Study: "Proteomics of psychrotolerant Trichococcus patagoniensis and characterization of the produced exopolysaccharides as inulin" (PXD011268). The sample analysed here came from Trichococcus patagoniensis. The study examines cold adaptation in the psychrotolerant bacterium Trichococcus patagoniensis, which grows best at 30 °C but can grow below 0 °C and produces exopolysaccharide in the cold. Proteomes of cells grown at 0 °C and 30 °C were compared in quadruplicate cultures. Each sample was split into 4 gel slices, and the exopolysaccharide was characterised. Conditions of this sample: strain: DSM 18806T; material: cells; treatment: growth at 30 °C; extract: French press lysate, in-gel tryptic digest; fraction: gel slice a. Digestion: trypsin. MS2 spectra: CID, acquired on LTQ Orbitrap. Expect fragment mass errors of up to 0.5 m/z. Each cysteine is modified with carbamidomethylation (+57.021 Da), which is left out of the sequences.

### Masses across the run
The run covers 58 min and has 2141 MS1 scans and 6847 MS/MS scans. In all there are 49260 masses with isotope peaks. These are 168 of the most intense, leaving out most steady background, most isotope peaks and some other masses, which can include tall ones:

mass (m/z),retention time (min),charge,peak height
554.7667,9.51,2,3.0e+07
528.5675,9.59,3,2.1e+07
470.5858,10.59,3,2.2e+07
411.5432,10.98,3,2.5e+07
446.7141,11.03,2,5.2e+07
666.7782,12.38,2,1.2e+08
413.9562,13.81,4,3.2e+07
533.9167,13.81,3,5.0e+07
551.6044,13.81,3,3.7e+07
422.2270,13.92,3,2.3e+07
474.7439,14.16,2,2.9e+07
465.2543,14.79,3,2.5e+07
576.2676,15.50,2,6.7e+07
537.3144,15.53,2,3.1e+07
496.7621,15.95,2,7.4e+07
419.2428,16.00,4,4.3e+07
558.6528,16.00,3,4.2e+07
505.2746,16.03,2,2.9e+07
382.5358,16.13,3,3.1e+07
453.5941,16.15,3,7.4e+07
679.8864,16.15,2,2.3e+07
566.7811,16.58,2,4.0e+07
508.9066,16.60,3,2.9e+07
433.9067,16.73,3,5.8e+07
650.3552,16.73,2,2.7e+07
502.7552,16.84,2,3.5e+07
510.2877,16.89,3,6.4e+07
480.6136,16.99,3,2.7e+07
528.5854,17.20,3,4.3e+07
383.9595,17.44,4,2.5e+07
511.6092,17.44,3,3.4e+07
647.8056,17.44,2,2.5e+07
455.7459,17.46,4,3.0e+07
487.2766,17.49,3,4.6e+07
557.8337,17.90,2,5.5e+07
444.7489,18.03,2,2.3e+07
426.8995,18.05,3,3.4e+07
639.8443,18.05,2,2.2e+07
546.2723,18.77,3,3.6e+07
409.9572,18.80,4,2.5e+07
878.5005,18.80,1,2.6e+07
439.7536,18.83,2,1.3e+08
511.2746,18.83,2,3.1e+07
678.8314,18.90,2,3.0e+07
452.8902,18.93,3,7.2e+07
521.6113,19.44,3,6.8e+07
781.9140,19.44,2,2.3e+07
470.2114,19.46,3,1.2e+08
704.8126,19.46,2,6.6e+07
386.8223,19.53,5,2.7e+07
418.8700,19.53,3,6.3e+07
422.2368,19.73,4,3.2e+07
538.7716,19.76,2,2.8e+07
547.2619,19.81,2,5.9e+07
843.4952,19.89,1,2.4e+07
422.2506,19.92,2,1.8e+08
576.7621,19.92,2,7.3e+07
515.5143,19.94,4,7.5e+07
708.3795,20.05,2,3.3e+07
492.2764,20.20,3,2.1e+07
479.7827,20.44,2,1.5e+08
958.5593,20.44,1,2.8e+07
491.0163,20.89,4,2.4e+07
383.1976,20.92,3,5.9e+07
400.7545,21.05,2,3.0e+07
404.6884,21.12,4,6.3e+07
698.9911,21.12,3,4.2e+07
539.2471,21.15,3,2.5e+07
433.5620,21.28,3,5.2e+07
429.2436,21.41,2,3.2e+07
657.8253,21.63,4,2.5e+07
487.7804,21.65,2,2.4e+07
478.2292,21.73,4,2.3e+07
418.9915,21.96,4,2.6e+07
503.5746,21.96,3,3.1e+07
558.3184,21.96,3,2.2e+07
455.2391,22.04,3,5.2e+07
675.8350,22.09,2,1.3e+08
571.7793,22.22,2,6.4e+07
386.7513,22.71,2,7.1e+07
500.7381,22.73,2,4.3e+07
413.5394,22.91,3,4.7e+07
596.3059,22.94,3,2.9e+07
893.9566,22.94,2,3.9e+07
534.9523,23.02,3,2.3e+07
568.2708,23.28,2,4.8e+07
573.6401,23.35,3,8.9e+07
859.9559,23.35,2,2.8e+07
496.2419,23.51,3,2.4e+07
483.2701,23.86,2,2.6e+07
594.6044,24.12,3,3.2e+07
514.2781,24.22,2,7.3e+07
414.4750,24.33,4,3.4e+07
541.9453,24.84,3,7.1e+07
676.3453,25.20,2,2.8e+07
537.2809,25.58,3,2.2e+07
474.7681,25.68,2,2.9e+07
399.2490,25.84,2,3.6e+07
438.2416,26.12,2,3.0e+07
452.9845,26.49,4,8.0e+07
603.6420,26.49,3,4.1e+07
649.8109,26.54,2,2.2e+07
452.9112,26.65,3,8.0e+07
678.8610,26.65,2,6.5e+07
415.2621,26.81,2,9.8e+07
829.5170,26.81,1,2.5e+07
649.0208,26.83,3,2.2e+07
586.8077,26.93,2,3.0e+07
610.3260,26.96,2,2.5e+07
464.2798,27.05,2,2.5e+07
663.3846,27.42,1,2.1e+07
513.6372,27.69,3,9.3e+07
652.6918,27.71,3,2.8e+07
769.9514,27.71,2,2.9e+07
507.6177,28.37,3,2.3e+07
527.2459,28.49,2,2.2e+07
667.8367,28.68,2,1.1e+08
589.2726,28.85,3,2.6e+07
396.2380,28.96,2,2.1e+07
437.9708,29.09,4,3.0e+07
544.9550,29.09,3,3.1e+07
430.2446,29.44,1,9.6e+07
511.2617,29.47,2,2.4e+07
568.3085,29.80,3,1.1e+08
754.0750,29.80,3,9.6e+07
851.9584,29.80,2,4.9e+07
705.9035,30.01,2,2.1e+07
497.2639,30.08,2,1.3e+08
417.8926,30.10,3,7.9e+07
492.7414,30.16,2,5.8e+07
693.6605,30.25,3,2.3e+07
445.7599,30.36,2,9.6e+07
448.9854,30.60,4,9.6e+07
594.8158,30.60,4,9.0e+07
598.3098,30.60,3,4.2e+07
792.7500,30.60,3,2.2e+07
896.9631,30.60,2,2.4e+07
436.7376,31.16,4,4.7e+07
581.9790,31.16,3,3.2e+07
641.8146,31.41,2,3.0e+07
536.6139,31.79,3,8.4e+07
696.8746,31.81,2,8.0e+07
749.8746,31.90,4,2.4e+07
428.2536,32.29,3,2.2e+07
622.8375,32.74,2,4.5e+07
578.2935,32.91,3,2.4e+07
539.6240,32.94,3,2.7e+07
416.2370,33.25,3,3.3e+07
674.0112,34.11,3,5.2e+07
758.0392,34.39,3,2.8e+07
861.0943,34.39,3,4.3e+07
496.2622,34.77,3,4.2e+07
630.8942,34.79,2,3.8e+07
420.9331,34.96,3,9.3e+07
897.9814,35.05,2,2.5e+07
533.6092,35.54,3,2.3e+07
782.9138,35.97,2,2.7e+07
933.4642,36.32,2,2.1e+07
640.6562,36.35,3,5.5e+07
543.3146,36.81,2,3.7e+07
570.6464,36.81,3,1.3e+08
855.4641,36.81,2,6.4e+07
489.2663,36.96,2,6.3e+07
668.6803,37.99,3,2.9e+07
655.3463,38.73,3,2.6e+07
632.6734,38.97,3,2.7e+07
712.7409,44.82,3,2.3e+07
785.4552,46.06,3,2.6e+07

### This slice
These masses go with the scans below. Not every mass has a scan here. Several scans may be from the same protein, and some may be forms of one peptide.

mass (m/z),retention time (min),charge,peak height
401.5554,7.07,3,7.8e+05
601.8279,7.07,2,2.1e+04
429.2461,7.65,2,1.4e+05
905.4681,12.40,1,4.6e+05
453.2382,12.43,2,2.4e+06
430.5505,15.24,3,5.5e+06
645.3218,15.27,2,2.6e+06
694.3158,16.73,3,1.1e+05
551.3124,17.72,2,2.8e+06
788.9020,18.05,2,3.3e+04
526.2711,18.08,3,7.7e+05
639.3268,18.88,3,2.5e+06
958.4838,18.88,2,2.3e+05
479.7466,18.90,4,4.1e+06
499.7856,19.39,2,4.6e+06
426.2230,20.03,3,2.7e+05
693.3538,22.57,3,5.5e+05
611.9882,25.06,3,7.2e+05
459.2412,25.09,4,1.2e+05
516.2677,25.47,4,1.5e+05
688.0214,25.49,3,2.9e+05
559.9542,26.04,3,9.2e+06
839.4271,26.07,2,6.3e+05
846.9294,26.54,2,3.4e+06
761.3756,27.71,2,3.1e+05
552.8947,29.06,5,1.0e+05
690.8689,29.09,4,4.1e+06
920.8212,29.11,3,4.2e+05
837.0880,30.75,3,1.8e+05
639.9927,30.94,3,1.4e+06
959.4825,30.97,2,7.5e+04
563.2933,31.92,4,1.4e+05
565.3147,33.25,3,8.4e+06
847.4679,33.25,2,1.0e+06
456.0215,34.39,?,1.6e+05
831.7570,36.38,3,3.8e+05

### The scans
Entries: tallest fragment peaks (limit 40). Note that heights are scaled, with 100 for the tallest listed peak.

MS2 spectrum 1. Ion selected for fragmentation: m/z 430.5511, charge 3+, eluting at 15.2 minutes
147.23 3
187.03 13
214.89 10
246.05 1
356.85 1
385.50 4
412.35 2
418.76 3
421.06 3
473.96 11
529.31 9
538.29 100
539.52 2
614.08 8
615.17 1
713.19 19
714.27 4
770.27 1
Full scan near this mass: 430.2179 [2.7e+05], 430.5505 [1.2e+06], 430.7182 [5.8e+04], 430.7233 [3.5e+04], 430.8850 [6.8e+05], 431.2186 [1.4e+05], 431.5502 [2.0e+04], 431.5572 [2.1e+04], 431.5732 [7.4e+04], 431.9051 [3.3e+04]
First choice: DVETDAALGDRK
Confidence in the match: 90%
Protein: P-type Ca(2+) transporter (C8U37_10563, A0A2T5IMW7)
Annotated peaks:
y1+ 147.23
a2+ 187.03
y9++ 473.96
y10-H2O++ 529.31
y10++ 538.29

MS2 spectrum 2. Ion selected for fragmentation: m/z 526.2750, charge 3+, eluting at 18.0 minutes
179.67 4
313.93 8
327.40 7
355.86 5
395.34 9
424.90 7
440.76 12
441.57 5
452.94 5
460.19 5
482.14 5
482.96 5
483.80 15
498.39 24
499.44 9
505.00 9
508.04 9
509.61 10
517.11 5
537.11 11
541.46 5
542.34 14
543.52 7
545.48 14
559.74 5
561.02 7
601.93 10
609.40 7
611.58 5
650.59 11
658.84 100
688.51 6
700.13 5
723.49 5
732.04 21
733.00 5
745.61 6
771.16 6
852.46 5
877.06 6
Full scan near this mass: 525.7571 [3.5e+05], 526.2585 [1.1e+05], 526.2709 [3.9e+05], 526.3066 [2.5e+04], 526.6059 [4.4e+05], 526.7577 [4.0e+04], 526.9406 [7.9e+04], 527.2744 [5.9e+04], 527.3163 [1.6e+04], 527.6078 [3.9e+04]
First choice: IM[Oxidation]NLANDTKIANDK
Confidence in the match: 99%
Protein: P-type Ca(2+) transporter (C8U37_10563, A0A2T5IMW7)
Annotated peaks:
y7++ 395.34
y8++ 452.94
b9++ or y9++ 509.61
b5-NH3+ or y5-H2O+ 542.34
y10++ 545.48
y11++ 601.93
y12++ or b12++ 658.84
y6+ 688.51

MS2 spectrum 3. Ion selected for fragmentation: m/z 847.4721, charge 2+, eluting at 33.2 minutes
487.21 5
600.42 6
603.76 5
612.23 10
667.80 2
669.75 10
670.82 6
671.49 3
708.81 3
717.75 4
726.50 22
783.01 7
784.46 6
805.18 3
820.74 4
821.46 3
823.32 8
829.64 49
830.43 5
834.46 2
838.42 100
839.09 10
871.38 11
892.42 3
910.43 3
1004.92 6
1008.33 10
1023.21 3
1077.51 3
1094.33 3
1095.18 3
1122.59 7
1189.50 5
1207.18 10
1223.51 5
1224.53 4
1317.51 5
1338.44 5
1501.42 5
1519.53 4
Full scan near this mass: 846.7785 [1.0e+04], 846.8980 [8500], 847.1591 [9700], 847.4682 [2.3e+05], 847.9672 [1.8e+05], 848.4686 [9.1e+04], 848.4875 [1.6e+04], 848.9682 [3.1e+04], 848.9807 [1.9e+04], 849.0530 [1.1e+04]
First choice: EILDTNHSLAIQALR
Confidence in the match: 99%
Protein: P-type Ca(2+) transporter (C8U37_10563, A0A2T5IMW7)
Annotated peaks:
y4+ 487.21
y5+ 600.42
y11++ 612.23
y12++ 669.75
y6+ 671.49
y13++ 726.50
y14++ 783.01
y7+ 784.46
b7-H2O+ 805.18
b7+ 823.32
parent-H2O++ 838.42
y8+ 871.38
b8-H2O+ 892.42
b8+ 910.43
y9+ 1008.33
b9+ 1023.21
b10-NH3+ 1077.51
b10+ 1094.33
b10+ M+1 1095.18
y10+ 1122.59
b11-H2O+ 1189.50
b11+ 1207.18
y11+ 1223.51
y11+ M+1 1224.53
b12-H2O+ 1317.51
y12+ 1338.44
b14+ 1519.53

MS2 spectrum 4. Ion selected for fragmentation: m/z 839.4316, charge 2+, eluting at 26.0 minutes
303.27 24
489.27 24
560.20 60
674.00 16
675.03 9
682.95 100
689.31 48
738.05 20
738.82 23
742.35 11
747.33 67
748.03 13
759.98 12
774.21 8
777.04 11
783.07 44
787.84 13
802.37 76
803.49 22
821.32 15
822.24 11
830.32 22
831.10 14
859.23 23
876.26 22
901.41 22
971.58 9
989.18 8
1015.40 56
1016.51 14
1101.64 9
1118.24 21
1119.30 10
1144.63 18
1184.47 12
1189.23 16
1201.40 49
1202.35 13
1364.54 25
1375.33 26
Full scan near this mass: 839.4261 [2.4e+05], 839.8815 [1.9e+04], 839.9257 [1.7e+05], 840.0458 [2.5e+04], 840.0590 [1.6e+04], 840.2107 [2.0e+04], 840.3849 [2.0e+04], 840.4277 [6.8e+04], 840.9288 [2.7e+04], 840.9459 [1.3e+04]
First choice: LAEYGENVLEAGEKR
Confidence in the match: 99%
Protein: P-type Ca(2+) transporter (C8U37_10563, A0A2T5IMW7)
Annotated peaks:
y2+ 303.27
y4+ 489.27
y5+ 560.20
y12++ 682.95
y6+ 689.31
y13++ 747.33
b7+ 777.04
y14++ 783.07
y7+ 802.37
y7+ M+1 803.49
parent-H2O++ 830.32
b8-NH3+ 859.23
b8+ 876.26
y8+ 901.41
b9+ 989.18
y9+ 1015.40
y9+ M+1 1016.51
b10+ 1118.24
b10+ M+1 1119.30
y10+ 1144.63
y11-NH3+ 1184.47
b11+ 1189.23
y11+ 1201.40
y11+ M+1 1202.35
y12+ 1364.54
b13+ 1375.33

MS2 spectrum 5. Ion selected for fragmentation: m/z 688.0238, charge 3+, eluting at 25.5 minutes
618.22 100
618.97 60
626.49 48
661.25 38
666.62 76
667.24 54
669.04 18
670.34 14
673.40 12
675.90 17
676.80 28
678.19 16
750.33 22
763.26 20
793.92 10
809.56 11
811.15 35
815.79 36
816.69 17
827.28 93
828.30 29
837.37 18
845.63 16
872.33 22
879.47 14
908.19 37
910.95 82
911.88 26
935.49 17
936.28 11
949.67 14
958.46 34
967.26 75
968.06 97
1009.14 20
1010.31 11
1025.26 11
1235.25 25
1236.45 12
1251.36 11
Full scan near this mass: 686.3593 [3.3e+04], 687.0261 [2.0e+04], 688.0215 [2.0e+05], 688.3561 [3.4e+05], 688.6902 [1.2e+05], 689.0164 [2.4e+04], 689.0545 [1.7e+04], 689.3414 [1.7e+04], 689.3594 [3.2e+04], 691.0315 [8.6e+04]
First choice: KLM[Oxidation]STIHPEGNQFMIATK
Confidence in the match: 99%
Protein: P-type Ca(2+) transporter (C8U37_10563, A0A2T5IMW7)
Annotated peaks:
y11++ 618.22
b12++ 676.80
b13++ 750.33
y14++ 793.92
b14++ 815.79
b7+ 827.28
b7+ M+1 828.30
y15++ 837.37
b15++ 872.33
b16++ 908.19
y16++ 910.95
b17++ 958.46
y17++ 967.26
y9+ 1009.14
y9+ M+1 1010.31
y11+ 1235.25
y11+ M+1 1236.45

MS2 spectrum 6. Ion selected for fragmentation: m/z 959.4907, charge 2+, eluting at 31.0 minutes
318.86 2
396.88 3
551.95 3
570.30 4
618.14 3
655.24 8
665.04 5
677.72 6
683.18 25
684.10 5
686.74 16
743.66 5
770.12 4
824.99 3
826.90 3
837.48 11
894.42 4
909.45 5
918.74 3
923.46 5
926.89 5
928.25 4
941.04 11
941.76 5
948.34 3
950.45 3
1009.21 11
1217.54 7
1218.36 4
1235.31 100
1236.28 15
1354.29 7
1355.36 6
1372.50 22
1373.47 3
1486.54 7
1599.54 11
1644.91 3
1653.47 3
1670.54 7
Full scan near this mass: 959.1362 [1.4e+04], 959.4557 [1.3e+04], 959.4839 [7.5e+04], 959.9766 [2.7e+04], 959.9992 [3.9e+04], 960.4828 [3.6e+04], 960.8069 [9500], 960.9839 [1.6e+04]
Against scan 5, the neutral mass is about 144.08 Da lighter. The peaks in common include scan 5's y9+, y11+, y11++ and y15++. Shifted by that mass: scan 5's b7+ to 683.18 (b6+ here).
First choice: LMSTIHPEGNQFMIATK
Confidence in the match: 99%
Protein: P-type Ca(2+) transporter (C8U37_10563, A0A2T5IMW7)
Annotated peaks:
y3+ 318.86
y11++ 618.14
a6+ 655.24
b6-H2O+ 665.04
y12-H2O++ 677.72
b6+ 683.18
b6+ M+1 684.10
y12++ 686.74
y15++ 837.48
b8+ 909.45
b9-H2O+ 948.34
parent-H2O++ 950.45
y9+ 1009.21
y11-H2O+ 1217.54
y11+ 1235.31
y11+ M+1 1236.28
y12+ 1372.50
y12+ M+1 1373.47
b13+ 1486.54
b14+ 1599.54
b15-NH3+ 1653.47
b15+ 1670.54

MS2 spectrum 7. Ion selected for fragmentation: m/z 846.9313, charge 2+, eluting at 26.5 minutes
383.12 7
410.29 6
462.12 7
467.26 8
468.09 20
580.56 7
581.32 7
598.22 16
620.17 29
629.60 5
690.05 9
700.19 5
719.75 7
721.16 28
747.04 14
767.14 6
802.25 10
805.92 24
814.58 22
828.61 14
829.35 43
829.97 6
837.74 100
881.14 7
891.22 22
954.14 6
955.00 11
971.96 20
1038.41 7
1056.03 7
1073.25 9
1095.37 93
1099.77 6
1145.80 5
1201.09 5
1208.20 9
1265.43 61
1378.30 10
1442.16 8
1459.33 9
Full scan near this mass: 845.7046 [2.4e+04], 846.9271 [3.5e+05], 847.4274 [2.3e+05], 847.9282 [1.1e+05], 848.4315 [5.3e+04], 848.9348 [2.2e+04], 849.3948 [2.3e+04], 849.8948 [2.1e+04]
First choice: QADIGIGM[Oxidation]GITGTEVSK
Confidence in the match: 99%
Protein: P-type Ca(2+) transporter (C8U37_10563, A0A2T5IMW7)
Annotated peaks:
y4+ 462.12
b5-H2O+ 467.26
b5-NH3+ 468.09
b6+ 598.22
y6+ 620.17
y14++ 690.05
y7+ 721.16
y15++ 747.04
b8+ 802.25
parent-H2O++ 837.74
y9+ 891.22
b10-H2O+ 954.14
y10+ 1038.41
b11+ 1073.25
y11+ 1095.37
y12+ 1208.20
y13+ 1265.43
y14+ 1378.30
b15+ 1459.33

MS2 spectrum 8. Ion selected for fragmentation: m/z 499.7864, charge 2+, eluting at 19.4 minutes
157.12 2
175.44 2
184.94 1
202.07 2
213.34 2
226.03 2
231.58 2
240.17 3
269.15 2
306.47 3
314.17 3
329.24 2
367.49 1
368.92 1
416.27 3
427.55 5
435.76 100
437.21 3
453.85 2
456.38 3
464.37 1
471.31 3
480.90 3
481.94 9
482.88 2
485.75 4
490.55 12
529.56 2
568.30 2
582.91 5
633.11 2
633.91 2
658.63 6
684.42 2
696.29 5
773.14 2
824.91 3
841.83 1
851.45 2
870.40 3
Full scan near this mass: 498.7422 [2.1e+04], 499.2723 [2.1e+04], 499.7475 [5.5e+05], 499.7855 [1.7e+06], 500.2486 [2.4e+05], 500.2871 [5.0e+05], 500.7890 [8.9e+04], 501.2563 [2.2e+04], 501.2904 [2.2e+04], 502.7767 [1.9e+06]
First choice: GAPDELLKR
Confidence in the match: 99%
Protein: P-type Ca(2+) transporter (C8U37_10563, A0A2T5IMW7)
Annotated peaks:
y3+ 416.27
y7++ 435.76
y8++ 471.31
parent-H2O++ 490.55
b7+ 696.29
y7+ 870.40

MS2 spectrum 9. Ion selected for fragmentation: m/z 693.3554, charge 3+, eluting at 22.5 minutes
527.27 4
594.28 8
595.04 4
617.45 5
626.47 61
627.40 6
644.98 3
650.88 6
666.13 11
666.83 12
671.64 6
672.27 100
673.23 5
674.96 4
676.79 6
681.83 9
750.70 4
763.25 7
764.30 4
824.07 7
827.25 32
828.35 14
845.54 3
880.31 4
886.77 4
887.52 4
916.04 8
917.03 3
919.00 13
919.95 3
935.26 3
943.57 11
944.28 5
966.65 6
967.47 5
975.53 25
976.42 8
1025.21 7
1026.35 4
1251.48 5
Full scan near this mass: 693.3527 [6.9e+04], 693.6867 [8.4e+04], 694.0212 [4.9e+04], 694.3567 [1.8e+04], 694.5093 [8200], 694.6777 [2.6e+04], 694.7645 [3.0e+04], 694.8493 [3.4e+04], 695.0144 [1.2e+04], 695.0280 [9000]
Compared with scan 5, this peptide measures about 15.99 Da heavier. Recurring here: that scan's b7+ and b12++. Moved by the same mass, divided by the ion's charge: that scan's b14++ to 824.07, b16++ to 916.04, y11+ to 1251.48, y11++ to 626.47, y15++ to 845.54.
First choice: KLM[Oxidation]STIHPEGNQFM[Oxidation]IATK
Confidence in the match: 99%
Protein: P-type Ca(2+) transporter (C8U37_10563, A0A2T5IMW7)
Annotated peaks:
b9++ 527.27
y11++ 626.47
b6-H2O+ 672.27
b6-H2O+ M+1 673.23
b12++ 676.79
b14++ 824.07
b7+ 827.25
b7+ M+1 828.35
y15++ 845.54
b16++ 916.04
y16++ 919.00
y17++ 975.53
y11+ 1251.48

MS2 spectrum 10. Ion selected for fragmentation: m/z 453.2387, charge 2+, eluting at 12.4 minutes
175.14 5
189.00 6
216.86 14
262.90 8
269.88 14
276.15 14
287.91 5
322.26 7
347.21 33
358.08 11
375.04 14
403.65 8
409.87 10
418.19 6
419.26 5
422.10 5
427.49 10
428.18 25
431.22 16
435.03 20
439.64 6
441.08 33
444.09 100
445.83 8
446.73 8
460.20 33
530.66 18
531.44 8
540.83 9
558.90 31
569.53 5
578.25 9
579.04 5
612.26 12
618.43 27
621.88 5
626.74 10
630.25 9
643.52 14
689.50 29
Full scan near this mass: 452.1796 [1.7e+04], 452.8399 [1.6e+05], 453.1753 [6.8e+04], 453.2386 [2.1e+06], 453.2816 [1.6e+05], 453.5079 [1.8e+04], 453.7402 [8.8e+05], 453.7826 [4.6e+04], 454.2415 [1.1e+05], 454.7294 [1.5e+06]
First choice: DTASAIATR
Confidence in the match: 99%
Protein: P-type Ca(2+) transporter (C8U37_10563, A0A2T5IMW7)
Annotated peaks:
y1+ 175.14
a2+ 189.00
b2+ 216.86
y2+ 276.15
b3+ 287.91
y3+ 347.21
b4+ 375.04
a5+ 418.19
b5-H2O+ 428.18
parent-H2O++ 444.09
y4+ 460.20
b7-H2O+ 612.26
y6+ 618.43
b7+ 630.25
y7+ 689.50

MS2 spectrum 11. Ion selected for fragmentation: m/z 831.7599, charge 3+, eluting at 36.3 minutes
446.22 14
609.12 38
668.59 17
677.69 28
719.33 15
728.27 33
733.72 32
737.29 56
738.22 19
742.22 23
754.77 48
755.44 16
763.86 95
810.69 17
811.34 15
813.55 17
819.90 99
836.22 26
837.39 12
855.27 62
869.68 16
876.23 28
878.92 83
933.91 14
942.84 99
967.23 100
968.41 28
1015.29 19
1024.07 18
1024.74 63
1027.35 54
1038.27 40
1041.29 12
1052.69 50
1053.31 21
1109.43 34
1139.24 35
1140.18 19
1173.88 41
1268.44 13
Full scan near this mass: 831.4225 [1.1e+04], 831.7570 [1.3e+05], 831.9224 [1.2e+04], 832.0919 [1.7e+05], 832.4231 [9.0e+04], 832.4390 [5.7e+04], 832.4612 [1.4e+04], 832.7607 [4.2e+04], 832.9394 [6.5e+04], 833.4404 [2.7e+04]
First choice: IANDKSLIGDPTETAMVQYGLEK
Confidence in the match: 99%
Protein: P-type Ca(2+) transporter (C8U37_10563, A0A2T5IMW7)
Annotated peaks:
y5+ 609.12
b13-H2O++ 668.59
b13++ 677.69
b14-H2O++ 719.33
b14++ 728.27
y13++ 733.72
y6+ 737.29
y6+ M+1 738.22
b7+ 742.22
b15-H2O++ 754.77
b15++ 763.86
y15-H2O++ 810.69
y15++ 819.90
y7+ 836.22
y7+ M+1 837.39
b8+ 855.27
b17-H2O++ 869.68
y16++ 876.23
b17++ 878.92
b18-H2O++ 933.91
b18++ 942.84
y8+ 967.23
y8+ M+1 968.41
b19-H2O++ 1015.29
b19++ 1024.74
b10+ 1027.35
y9+ 1038.27
b20++ 1052.69
b21++ 1109.43
y10+ 1139.24
y10+ M+1 1140.18
b22++ 1173.88
y11+ 1268.44

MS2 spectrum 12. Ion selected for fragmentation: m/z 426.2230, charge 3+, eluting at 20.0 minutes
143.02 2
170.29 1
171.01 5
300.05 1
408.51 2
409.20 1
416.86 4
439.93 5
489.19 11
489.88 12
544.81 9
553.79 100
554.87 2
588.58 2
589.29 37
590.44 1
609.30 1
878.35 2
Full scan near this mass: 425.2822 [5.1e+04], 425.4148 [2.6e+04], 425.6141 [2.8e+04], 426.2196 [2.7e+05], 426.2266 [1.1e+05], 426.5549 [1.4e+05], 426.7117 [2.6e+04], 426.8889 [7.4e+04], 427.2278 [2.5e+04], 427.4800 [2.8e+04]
First choice: VAEVPFESDRK
Confidence in the match: 90%
Protein: P-type Ca(2+) transporter (C8U37_10563, A0A2T5IMW7)
Annotated peaks:
b2+ 171.01
b3+ 300.05
y7++ 439.93
y8++ 489.19
y9-H2O++ 544.81
y9++ 553.79
y10++ 589.29
y7+ 878.35

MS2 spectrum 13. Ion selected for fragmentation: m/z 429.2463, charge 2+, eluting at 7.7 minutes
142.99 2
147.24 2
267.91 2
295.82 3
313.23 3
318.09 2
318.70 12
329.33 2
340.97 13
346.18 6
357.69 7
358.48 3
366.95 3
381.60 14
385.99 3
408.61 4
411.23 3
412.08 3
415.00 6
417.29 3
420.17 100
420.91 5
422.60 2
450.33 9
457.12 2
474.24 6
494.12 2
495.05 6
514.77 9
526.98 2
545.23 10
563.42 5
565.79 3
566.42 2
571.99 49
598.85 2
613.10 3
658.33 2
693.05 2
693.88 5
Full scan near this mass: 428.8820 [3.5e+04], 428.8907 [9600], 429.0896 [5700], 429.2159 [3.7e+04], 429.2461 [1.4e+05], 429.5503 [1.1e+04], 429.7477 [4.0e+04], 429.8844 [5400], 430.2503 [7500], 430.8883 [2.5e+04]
First choice: QAIAQAQK
Confidence in the match: 99%
Protein: P-type Ca(2+) transporter (C8U37_10563, A0A2T5IMW7)
Annotated peaks:
y1+ 147.24
b3+ 313.23
y3+ 346.18
parent-H2O++ 420.17
y4+ 474.24
y5+ 545.23
y6+ 658.33

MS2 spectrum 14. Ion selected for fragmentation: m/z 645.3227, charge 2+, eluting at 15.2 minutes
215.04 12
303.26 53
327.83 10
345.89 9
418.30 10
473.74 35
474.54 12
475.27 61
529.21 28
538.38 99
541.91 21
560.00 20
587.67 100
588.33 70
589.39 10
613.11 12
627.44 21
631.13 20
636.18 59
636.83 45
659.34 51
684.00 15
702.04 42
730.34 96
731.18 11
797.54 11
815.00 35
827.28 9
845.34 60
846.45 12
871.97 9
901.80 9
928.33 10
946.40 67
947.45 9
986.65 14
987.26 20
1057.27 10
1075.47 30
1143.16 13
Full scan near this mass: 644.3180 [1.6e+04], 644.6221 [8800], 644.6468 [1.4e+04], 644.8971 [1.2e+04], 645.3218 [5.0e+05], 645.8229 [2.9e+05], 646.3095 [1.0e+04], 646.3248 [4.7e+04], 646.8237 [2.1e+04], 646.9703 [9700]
First choice: DVETDAALGDRK
Confidence in the match: 99%
Protein: P-type Ca(2+) transporter (C8U37_10563, A0A2T5IMW7)
Annotated peaks:
b2+ 215.04
y2+ 303.26
y3+ 418.30
y9++ 473.74
y4+ 475.27
y10-H2O++ 529.21
y10++ 538.38
b5+ 560.00
y11++ 587.67
y5+ 588.33
y5+ M+1 589.39
b6-H2O+ 613.11
b6+ 631.13
parent-H2O++ 636.18
y6+ 659.34
b7+ 702.04
y7+ 730.34
y7+ M+1 731.18
y8-H2O+ 827.28
y8+ 845.34
y8+ M+1 846.45
y9-H2O+ 928.33
y9+ 946.40
y9+ M+1 947.45
b10+ 987.26
y10+ 1075.47

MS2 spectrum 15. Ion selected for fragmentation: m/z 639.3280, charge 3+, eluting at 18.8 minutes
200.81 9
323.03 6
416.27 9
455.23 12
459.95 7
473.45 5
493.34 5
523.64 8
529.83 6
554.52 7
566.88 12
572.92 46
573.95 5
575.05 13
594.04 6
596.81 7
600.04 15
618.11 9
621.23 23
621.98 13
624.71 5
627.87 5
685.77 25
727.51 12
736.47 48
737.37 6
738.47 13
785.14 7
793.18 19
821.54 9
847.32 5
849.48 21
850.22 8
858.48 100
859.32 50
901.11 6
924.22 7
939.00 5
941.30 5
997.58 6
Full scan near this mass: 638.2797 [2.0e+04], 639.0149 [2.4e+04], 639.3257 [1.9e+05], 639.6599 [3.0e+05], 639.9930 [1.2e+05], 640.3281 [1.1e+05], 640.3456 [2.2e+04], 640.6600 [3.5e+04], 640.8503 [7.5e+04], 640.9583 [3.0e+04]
First choice: TVMITGDHRDTASAIATR
Confidence in the match: 90%
Protein: P-type Ca(2+) transporter (C8U37_10563, A0A2T5IMW7)
Annotated peaks:
b2+ 200.81
y4+ 459.95
b10-H2O++ 554.52
y16+++ 572.92
a6+ 575.05
y11++ or y6-H2O+ 600.04
y6+ 618.11
y13++ 685.77
y14++ 736.47
b15++ 785.14
y15++ 793.18
y16++ 858.48

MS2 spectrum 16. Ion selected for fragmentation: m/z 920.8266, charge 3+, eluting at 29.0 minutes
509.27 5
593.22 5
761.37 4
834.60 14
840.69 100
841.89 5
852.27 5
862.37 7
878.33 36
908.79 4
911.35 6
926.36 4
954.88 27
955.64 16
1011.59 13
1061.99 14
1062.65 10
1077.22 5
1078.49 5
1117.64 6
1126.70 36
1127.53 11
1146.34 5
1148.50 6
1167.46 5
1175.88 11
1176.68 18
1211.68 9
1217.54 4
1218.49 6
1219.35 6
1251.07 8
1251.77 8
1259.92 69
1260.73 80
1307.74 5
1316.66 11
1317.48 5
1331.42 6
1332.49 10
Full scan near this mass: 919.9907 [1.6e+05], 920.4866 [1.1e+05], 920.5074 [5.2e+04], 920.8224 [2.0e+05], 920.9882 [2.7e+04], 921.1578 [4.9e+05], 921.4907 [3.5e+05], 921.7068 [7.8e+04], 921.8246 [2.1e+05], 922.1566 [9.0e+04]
First choice: KLPAVETLGGTEVICSDKTGTLTQNK
Confidence in the match: 99%
Protein: P-type Ca(2+) transporter (C8U37_10563, A0A2T5IMW7)
Annotated peaks:
b5+ 509.27
y7+ 761.37
y24+++ 840.69
y8+ 862.37
y25+++ 878.33
y17++ 926.36
y18++ 954.88
y19++ 1011.59
y20++ 1061.99
y21-H2O++ 1117.64
y21++ 1126.70
y22++ 1175.88
y23++ 1211.68
y24++ 1259.92
y25++ 1316.66

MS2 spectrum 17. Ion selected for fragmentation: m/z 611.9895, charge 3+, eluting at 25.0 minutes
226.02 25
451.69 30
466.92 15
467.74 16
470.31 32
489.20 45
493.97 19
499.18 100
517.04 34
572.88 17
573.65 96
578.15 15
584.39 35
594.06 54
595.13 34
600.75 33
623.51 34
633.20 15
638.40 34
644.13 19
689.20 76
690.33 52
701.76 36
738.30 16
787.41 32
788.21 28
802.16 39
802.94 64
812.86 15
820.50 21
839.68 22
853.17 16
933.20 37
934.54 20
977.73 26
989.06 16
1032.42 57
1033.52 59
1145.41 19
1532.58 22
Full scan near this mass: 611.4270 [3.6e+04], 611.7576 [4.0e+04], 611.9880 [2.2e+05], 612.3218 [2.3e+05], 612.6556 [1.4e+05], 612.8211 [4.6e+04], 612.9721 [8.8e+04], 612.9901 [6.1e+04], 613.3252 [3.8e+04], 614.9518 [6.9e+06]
Compared with scan 4, this peptide measures about 156.10 Da heavier. Shared peaks include that scan's y4+, y6+ and y7+. Shifted by that mass: scan 4's b7+ to 933.20 (b8+ here), b8+ to 1032.42 (b9+ here), b9+ to 1145.41 (b10+ here).
First choice: RLAEYGENVLEAGEKR
Confidence in the match: 99%
Protein: P-type Ca(2+) transporter (C8U37_10563, A0A2T5IMW7)
Annotated peaks:
y8++ 451.69
b8++ 466.92
b4+ 470.31
y4+ 489.20
b9++ 517.04
y10++ 572.88
b10++ 573.65
b5+ 633.20
y6+ 689.20
b13++ 701.76
y13-H2O++ 738.30
y7+ 802.16
y15++ 839.68
b8+ 933.20
b9+ 1032.42
b10+ 1145.41

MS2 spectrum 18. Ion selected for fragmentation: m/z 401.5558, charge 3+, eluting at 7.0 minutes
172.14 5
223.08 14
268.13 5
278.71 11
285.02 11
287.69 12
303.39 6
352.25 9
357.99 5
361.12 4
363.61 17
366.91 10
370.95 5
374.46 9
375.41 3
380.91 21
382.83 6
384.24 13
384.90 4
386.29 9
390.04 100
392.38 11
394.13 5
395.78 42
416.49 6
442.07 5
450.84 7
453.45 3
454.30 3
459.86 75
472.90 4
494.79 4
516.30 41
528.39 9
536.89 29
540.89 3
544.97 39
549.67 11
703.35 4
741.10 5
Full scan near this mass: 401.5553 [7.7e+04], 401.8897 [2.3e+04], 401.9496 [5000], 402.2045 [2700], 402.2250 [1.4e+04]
First choice: NGLSKEEAAKR
Confidence in the match: 99%
Protein: P-type Ca(2+) transporter (C8U37_10563, A0A2T5IMW7)
Annotated peaks:
b2+ 172.14
b3-NH3+ 268.13
y5++ 287.69
y2+ 303.39
y6++ 352.25
y3+ 374.46
parent-H2O+++ 395.78
y7++ 416.49
y8++ 459.86
y9++ 516.30
y10++ 544.97
y6+ 703.35

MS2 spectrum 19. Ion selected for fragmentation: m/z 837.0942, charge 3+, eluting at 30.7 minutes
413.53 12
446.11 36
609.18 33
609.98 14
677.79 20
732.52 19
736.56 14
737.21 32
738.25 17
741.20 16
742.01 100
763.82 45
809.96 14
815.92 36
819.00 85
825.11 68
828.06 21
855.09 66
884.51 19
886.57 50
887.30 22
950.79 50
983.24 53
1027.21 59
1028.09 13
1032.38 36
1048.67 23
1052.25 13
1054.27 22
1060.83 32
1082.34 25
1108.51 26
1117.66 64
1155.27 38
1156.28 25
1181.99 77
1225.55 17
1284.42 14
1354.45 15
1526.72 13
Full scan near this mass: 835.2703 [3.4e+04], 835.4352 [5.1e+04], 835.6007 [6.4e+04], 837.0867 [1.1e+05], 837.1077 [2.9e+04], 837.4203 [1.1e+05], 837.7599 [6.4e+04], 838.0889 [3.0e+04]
Compared with scan 11, this peptide measures about 16.00 Da heavier. The peaks in common include that scan's b8+, b10+, b13++, b15++, y5+ and y6+. Moved by the same mass, divided by the ion's charge: that scan's b17++ to 886.57, b18++ to 950.79, b19++ to 1032.38, b20++ to 1060.83, b21++ to 1117.66.
First choice: IANDKSLIGDPTETAM[Oxidation]VQYGLEK
Confidence in the match: 99%
Protein: P-type Ca(2+) transporter (C8U37_10563, A0A2T5IMW7)
Annotated peaks:
y4+ 446.11
y5+ 609.18
b13++ 677.79
y6+ 737.21
y6+ M+1 738.25
y13++ or b7+ 742.01
b15++ 763.82
y15++ or b16-H2O++ 828.06
b8+ 855.09
y16++ 884.51
b17++ 886.57
b18++ 950.79
y8+ 983.24
b10+ 1027.21
b10+ M+1 1028.09
b19++ 1032.38
y19++ 1048.67
b20-NH3++ or b20-H2O++ 1052.25
y9+ 1054.27
b20++ 1060.83
b21-H2O++ 1108.51
b21++ 1117.66
y10+ 1155.27
y10+ M+1 1156.28
b22++ 1181.99
b12+ 1225.55
y11+ 1284.42
b13+ 1354.45
b15+ 1526.72

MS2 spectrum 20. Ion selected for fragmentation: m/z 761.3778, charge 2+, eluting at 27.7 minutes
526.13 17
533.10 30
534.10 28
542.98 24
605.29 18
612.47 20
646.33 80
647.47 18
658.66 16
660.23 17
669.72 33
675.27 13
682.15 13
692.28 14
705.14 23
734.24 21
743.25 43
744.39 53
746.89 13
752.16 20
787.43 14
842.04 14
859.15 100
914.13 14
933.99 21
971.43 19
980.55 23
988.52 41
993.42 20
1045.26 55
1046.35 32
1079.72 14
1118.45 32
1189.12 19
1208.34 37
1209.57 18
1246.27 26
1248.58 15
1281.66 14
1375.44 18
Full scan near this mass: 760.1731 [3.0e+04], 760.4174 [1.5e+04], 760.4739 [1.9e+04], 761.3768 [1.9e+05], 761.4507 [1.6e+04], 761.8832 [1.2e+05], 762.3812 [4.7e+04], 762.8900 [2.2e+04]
Relative to scan 4, the neutral mass is about 156.11 Da lighter. Shared peaks include that scan's b10+ and b13+. Shifted by that mass: that scan's y6+ to 533.10 (y5+ here), y7+ to 646.33 (y6+ here), y9+ to 859.15 (y8+ here), y10+ to 988.52 (y9+ here), y11+ to 1045.26 (y10+ here).
First choice: LAEYGENVLEAGEK
Confidence in the match: 99%
Protein: P-type Ca(2+) transporter (C8U37_10563, A0A2T5IMW7)
Annotated peaks:
y5+ 533.10
y6+ 646.33
y6+ M+1 647.47
y12++ 669.72
parent-H2O++ 752.16
y8+ 859.15
b9-H2O+ or y9-NH3+ 971.43
y9+ 988.52
y10+ 1045.26
y10+ M+1 1046.35
b10+ 1118.45
y11+ 1208.34
b12+ 1246.27
b13+ 1375.44

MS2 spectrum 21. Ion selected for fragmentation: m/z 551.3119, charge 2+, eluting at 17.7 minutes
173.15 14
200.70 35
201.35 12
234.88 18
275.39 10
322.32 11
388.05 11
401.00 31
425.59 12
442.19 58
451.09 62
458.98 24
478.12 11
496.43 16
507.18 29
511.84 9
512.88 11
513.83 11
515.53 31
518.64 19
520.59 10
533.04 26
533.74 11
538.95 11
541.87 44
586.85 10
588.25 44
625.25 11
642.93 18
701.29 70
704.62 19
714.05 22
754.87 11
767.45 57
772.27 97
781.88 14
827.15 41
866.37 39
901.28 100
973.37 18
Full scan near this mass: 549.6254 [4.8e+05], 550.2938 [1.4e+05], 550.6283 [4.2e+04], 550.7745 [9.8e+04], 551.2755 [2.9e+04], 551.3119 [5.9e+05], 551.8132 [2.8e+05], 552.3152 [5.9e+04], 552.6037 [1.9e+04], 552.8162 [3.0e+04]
First choice: AEEAIEALKK
Confidence in the match: 99%
Protein: P-type Ca(2+) transporter (C8U37_10563, A0A2T5IMW7)
Annotated peaks:
b2+ 200.70
y3+ 388.05
b4+ 401.00
y8++ 451.09
y4+ 458.98
b9++ 478.12
y9++ 515.53
parent-H2O++ 541.87
y5+ 588.25
b6+ 642.93
y6+ 701.29
b7+ 714.05
y7+ 772.27
b8+ 827.15
y8+ 901.28

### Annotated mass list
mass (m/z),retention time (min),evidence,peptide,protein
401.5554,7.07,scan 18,NGLSKEEAAKR,P-type Ca(2+) transporter (A0A2T5IMW7)
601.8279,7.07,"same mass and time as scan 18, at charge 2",NGLSKEEAAKR,P-type Ca(2+) transporter (A0A2T5IMW7)
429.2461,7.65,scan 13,QAIAQAQK,P-type Ca(2+) transporter (A0A2T5IMW7)
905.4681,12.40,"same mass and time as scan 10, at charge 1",DTASAIATR,P-type Ca(2+) transporter (A0A2T5IMW7)
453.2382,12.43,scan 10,DTASAIATR,P-type Ca(2+) transporter (A0A2T5IMW7)
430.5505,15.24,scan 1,DVETDAALGDRK,P-type Ca(2+) transporter (A0A2T5IMW7)
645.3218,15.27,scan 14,DVETDAALGDRK,P-type Ca(2+) transporter (A0A2T5IMW7)
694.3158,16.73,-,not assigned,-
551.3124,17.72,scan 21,AEEAIEALKK,P-type Ca(2+) transporter (A0A2T5IMW7)
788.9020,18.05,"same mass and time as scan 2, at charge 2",IM[Oxidation]NLANDTKIANDK,P-type Ca(2+) transporter (A0A2T5IMW7)
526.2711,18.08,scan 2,IM[Oxidation]NLANDTKIANDK,P-type Ca(2+) transporter (A0A2T5IMW7)
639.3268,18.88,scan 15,TVMITGDHRDTASAIATR,P-type Ca(2+) transporter (A0A2T5IMW7)
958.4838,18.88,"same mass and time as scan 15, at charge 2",TVMITGDHRDTASAIATR,P-type Ca(2+) transporter (A0A2T5IMW7)
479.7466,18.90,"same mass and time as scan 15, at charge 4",TVMITGDHRDTASAIATR,P-type Ca(2+) transporter (A0A2T5IMW7)
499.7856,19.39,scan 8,GAPDELLKR,P-type Ca(2+) transporter (A0A2T5IMW7)
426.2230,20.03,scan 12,VAEVPFESDRK,P-type Ca(2+) transporter (A0A2T5IMW7)
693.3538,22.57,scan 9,KLM[Oxidation]STIHPEGNQFM[Oxidation]IATK,P-type Ca(2+) transporter (A0A2T5IMW7)
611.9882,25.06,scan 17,RLAEYGENVLEAGEKR,P-type Ca(2+) transporter (A0A2T5IMW7)
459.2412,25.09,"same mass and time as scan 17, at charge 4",RLAEYGENVLEAGEKR,P-type Ca(2+) transporter (A0A2T5IMW7)
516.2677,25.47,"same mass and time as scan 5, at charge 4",KLM[Oxidation]STIHPEGNQFMIATK,P-type Ca(2+) transporter (A0A2T5IMW7)
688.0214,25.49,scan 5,KLM[Oxidation]STIHPEGNQFMIATK,P-type Ca(2+) transporter (A0A2T5IMW7)
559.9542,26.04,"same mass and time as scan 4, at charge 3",LAEYGENVLEAGEKR,P-type Ca(2+) transporter (A0A2T5IMW7)
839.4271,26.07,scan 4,LAEYGENVLEAGEKR,P-type Ca(2+) transporter (A0A2T5IMW7)
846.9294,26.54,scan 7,QADIGIGM[Oxidation]GITGTEVSK,P-type Ca(2+) transporter (A0A2T5IMW7)
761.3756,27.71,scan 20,LAEYGENVLEAGEK,P-type Ca(2+) transporter (A0A2T5IMW7)
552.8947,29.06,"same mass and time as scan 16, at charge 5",KLPAVETLGGTEVICSDKTGTLTQNK,P-type Ca(2+) transporter (A0A2T5IMW7)
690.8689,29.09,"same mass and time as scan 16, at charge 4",KLPAVETLGGTEVICSDKTGTLTQNK,P-type Ca(2+) transporter (A0A2T5IMW7)
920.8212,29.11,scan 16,KLPAVETLGGTEVICSDKTGTLTQNK,P-type Ca(2+) transporter (A0A2T5IMW7)
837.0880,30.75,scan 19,IANDKSLIGDPTETAM[Oxidation]VQYGLEK,P-type Ca(2+) transporter (A0A2T5IMW7)
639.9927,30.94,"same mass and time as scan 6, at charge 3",LMSTIHPEGNQFMIATK,P-type Ca(2+) transporter (A0A2T5IMW7)
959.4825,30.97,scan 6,LMSTIHPEGNQFMIATK,P-type Ca(2+) transporter (A0A2T5IMW7)
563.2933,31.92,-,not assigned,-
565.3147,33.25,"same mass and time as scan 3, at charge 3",EILDTNHSLAIQALR,P-type Ca(2+) transporter (A0A2T5IMW7)
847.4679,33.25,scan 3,EILDTNHSLAIQALR,P-type Ca(2+) transporter (A0A2T5IMW7)
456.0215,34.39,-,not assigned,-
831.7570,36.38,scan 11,IANDKSLIGDPTETAMVQYGLEK,P-type Ca(2+) transporter (A0A2T5IMW7)

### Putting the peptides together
- Scans 1, 2, 3, 4, 5, 6, 7, 8, 9, 10, 11, 12, 13, 14, 15, 16, 17, 18, 19, 20 and 21: 18 peptides of P-type Ca(2+) transporter (C8U37_10563, A0A2T5IMW7). These scans cover residues 27-52, 108-117, 185-196, 317-342, 370-401, 415-451, 471-485, 528-535, 540-557 and 631-647 of its 890 residues.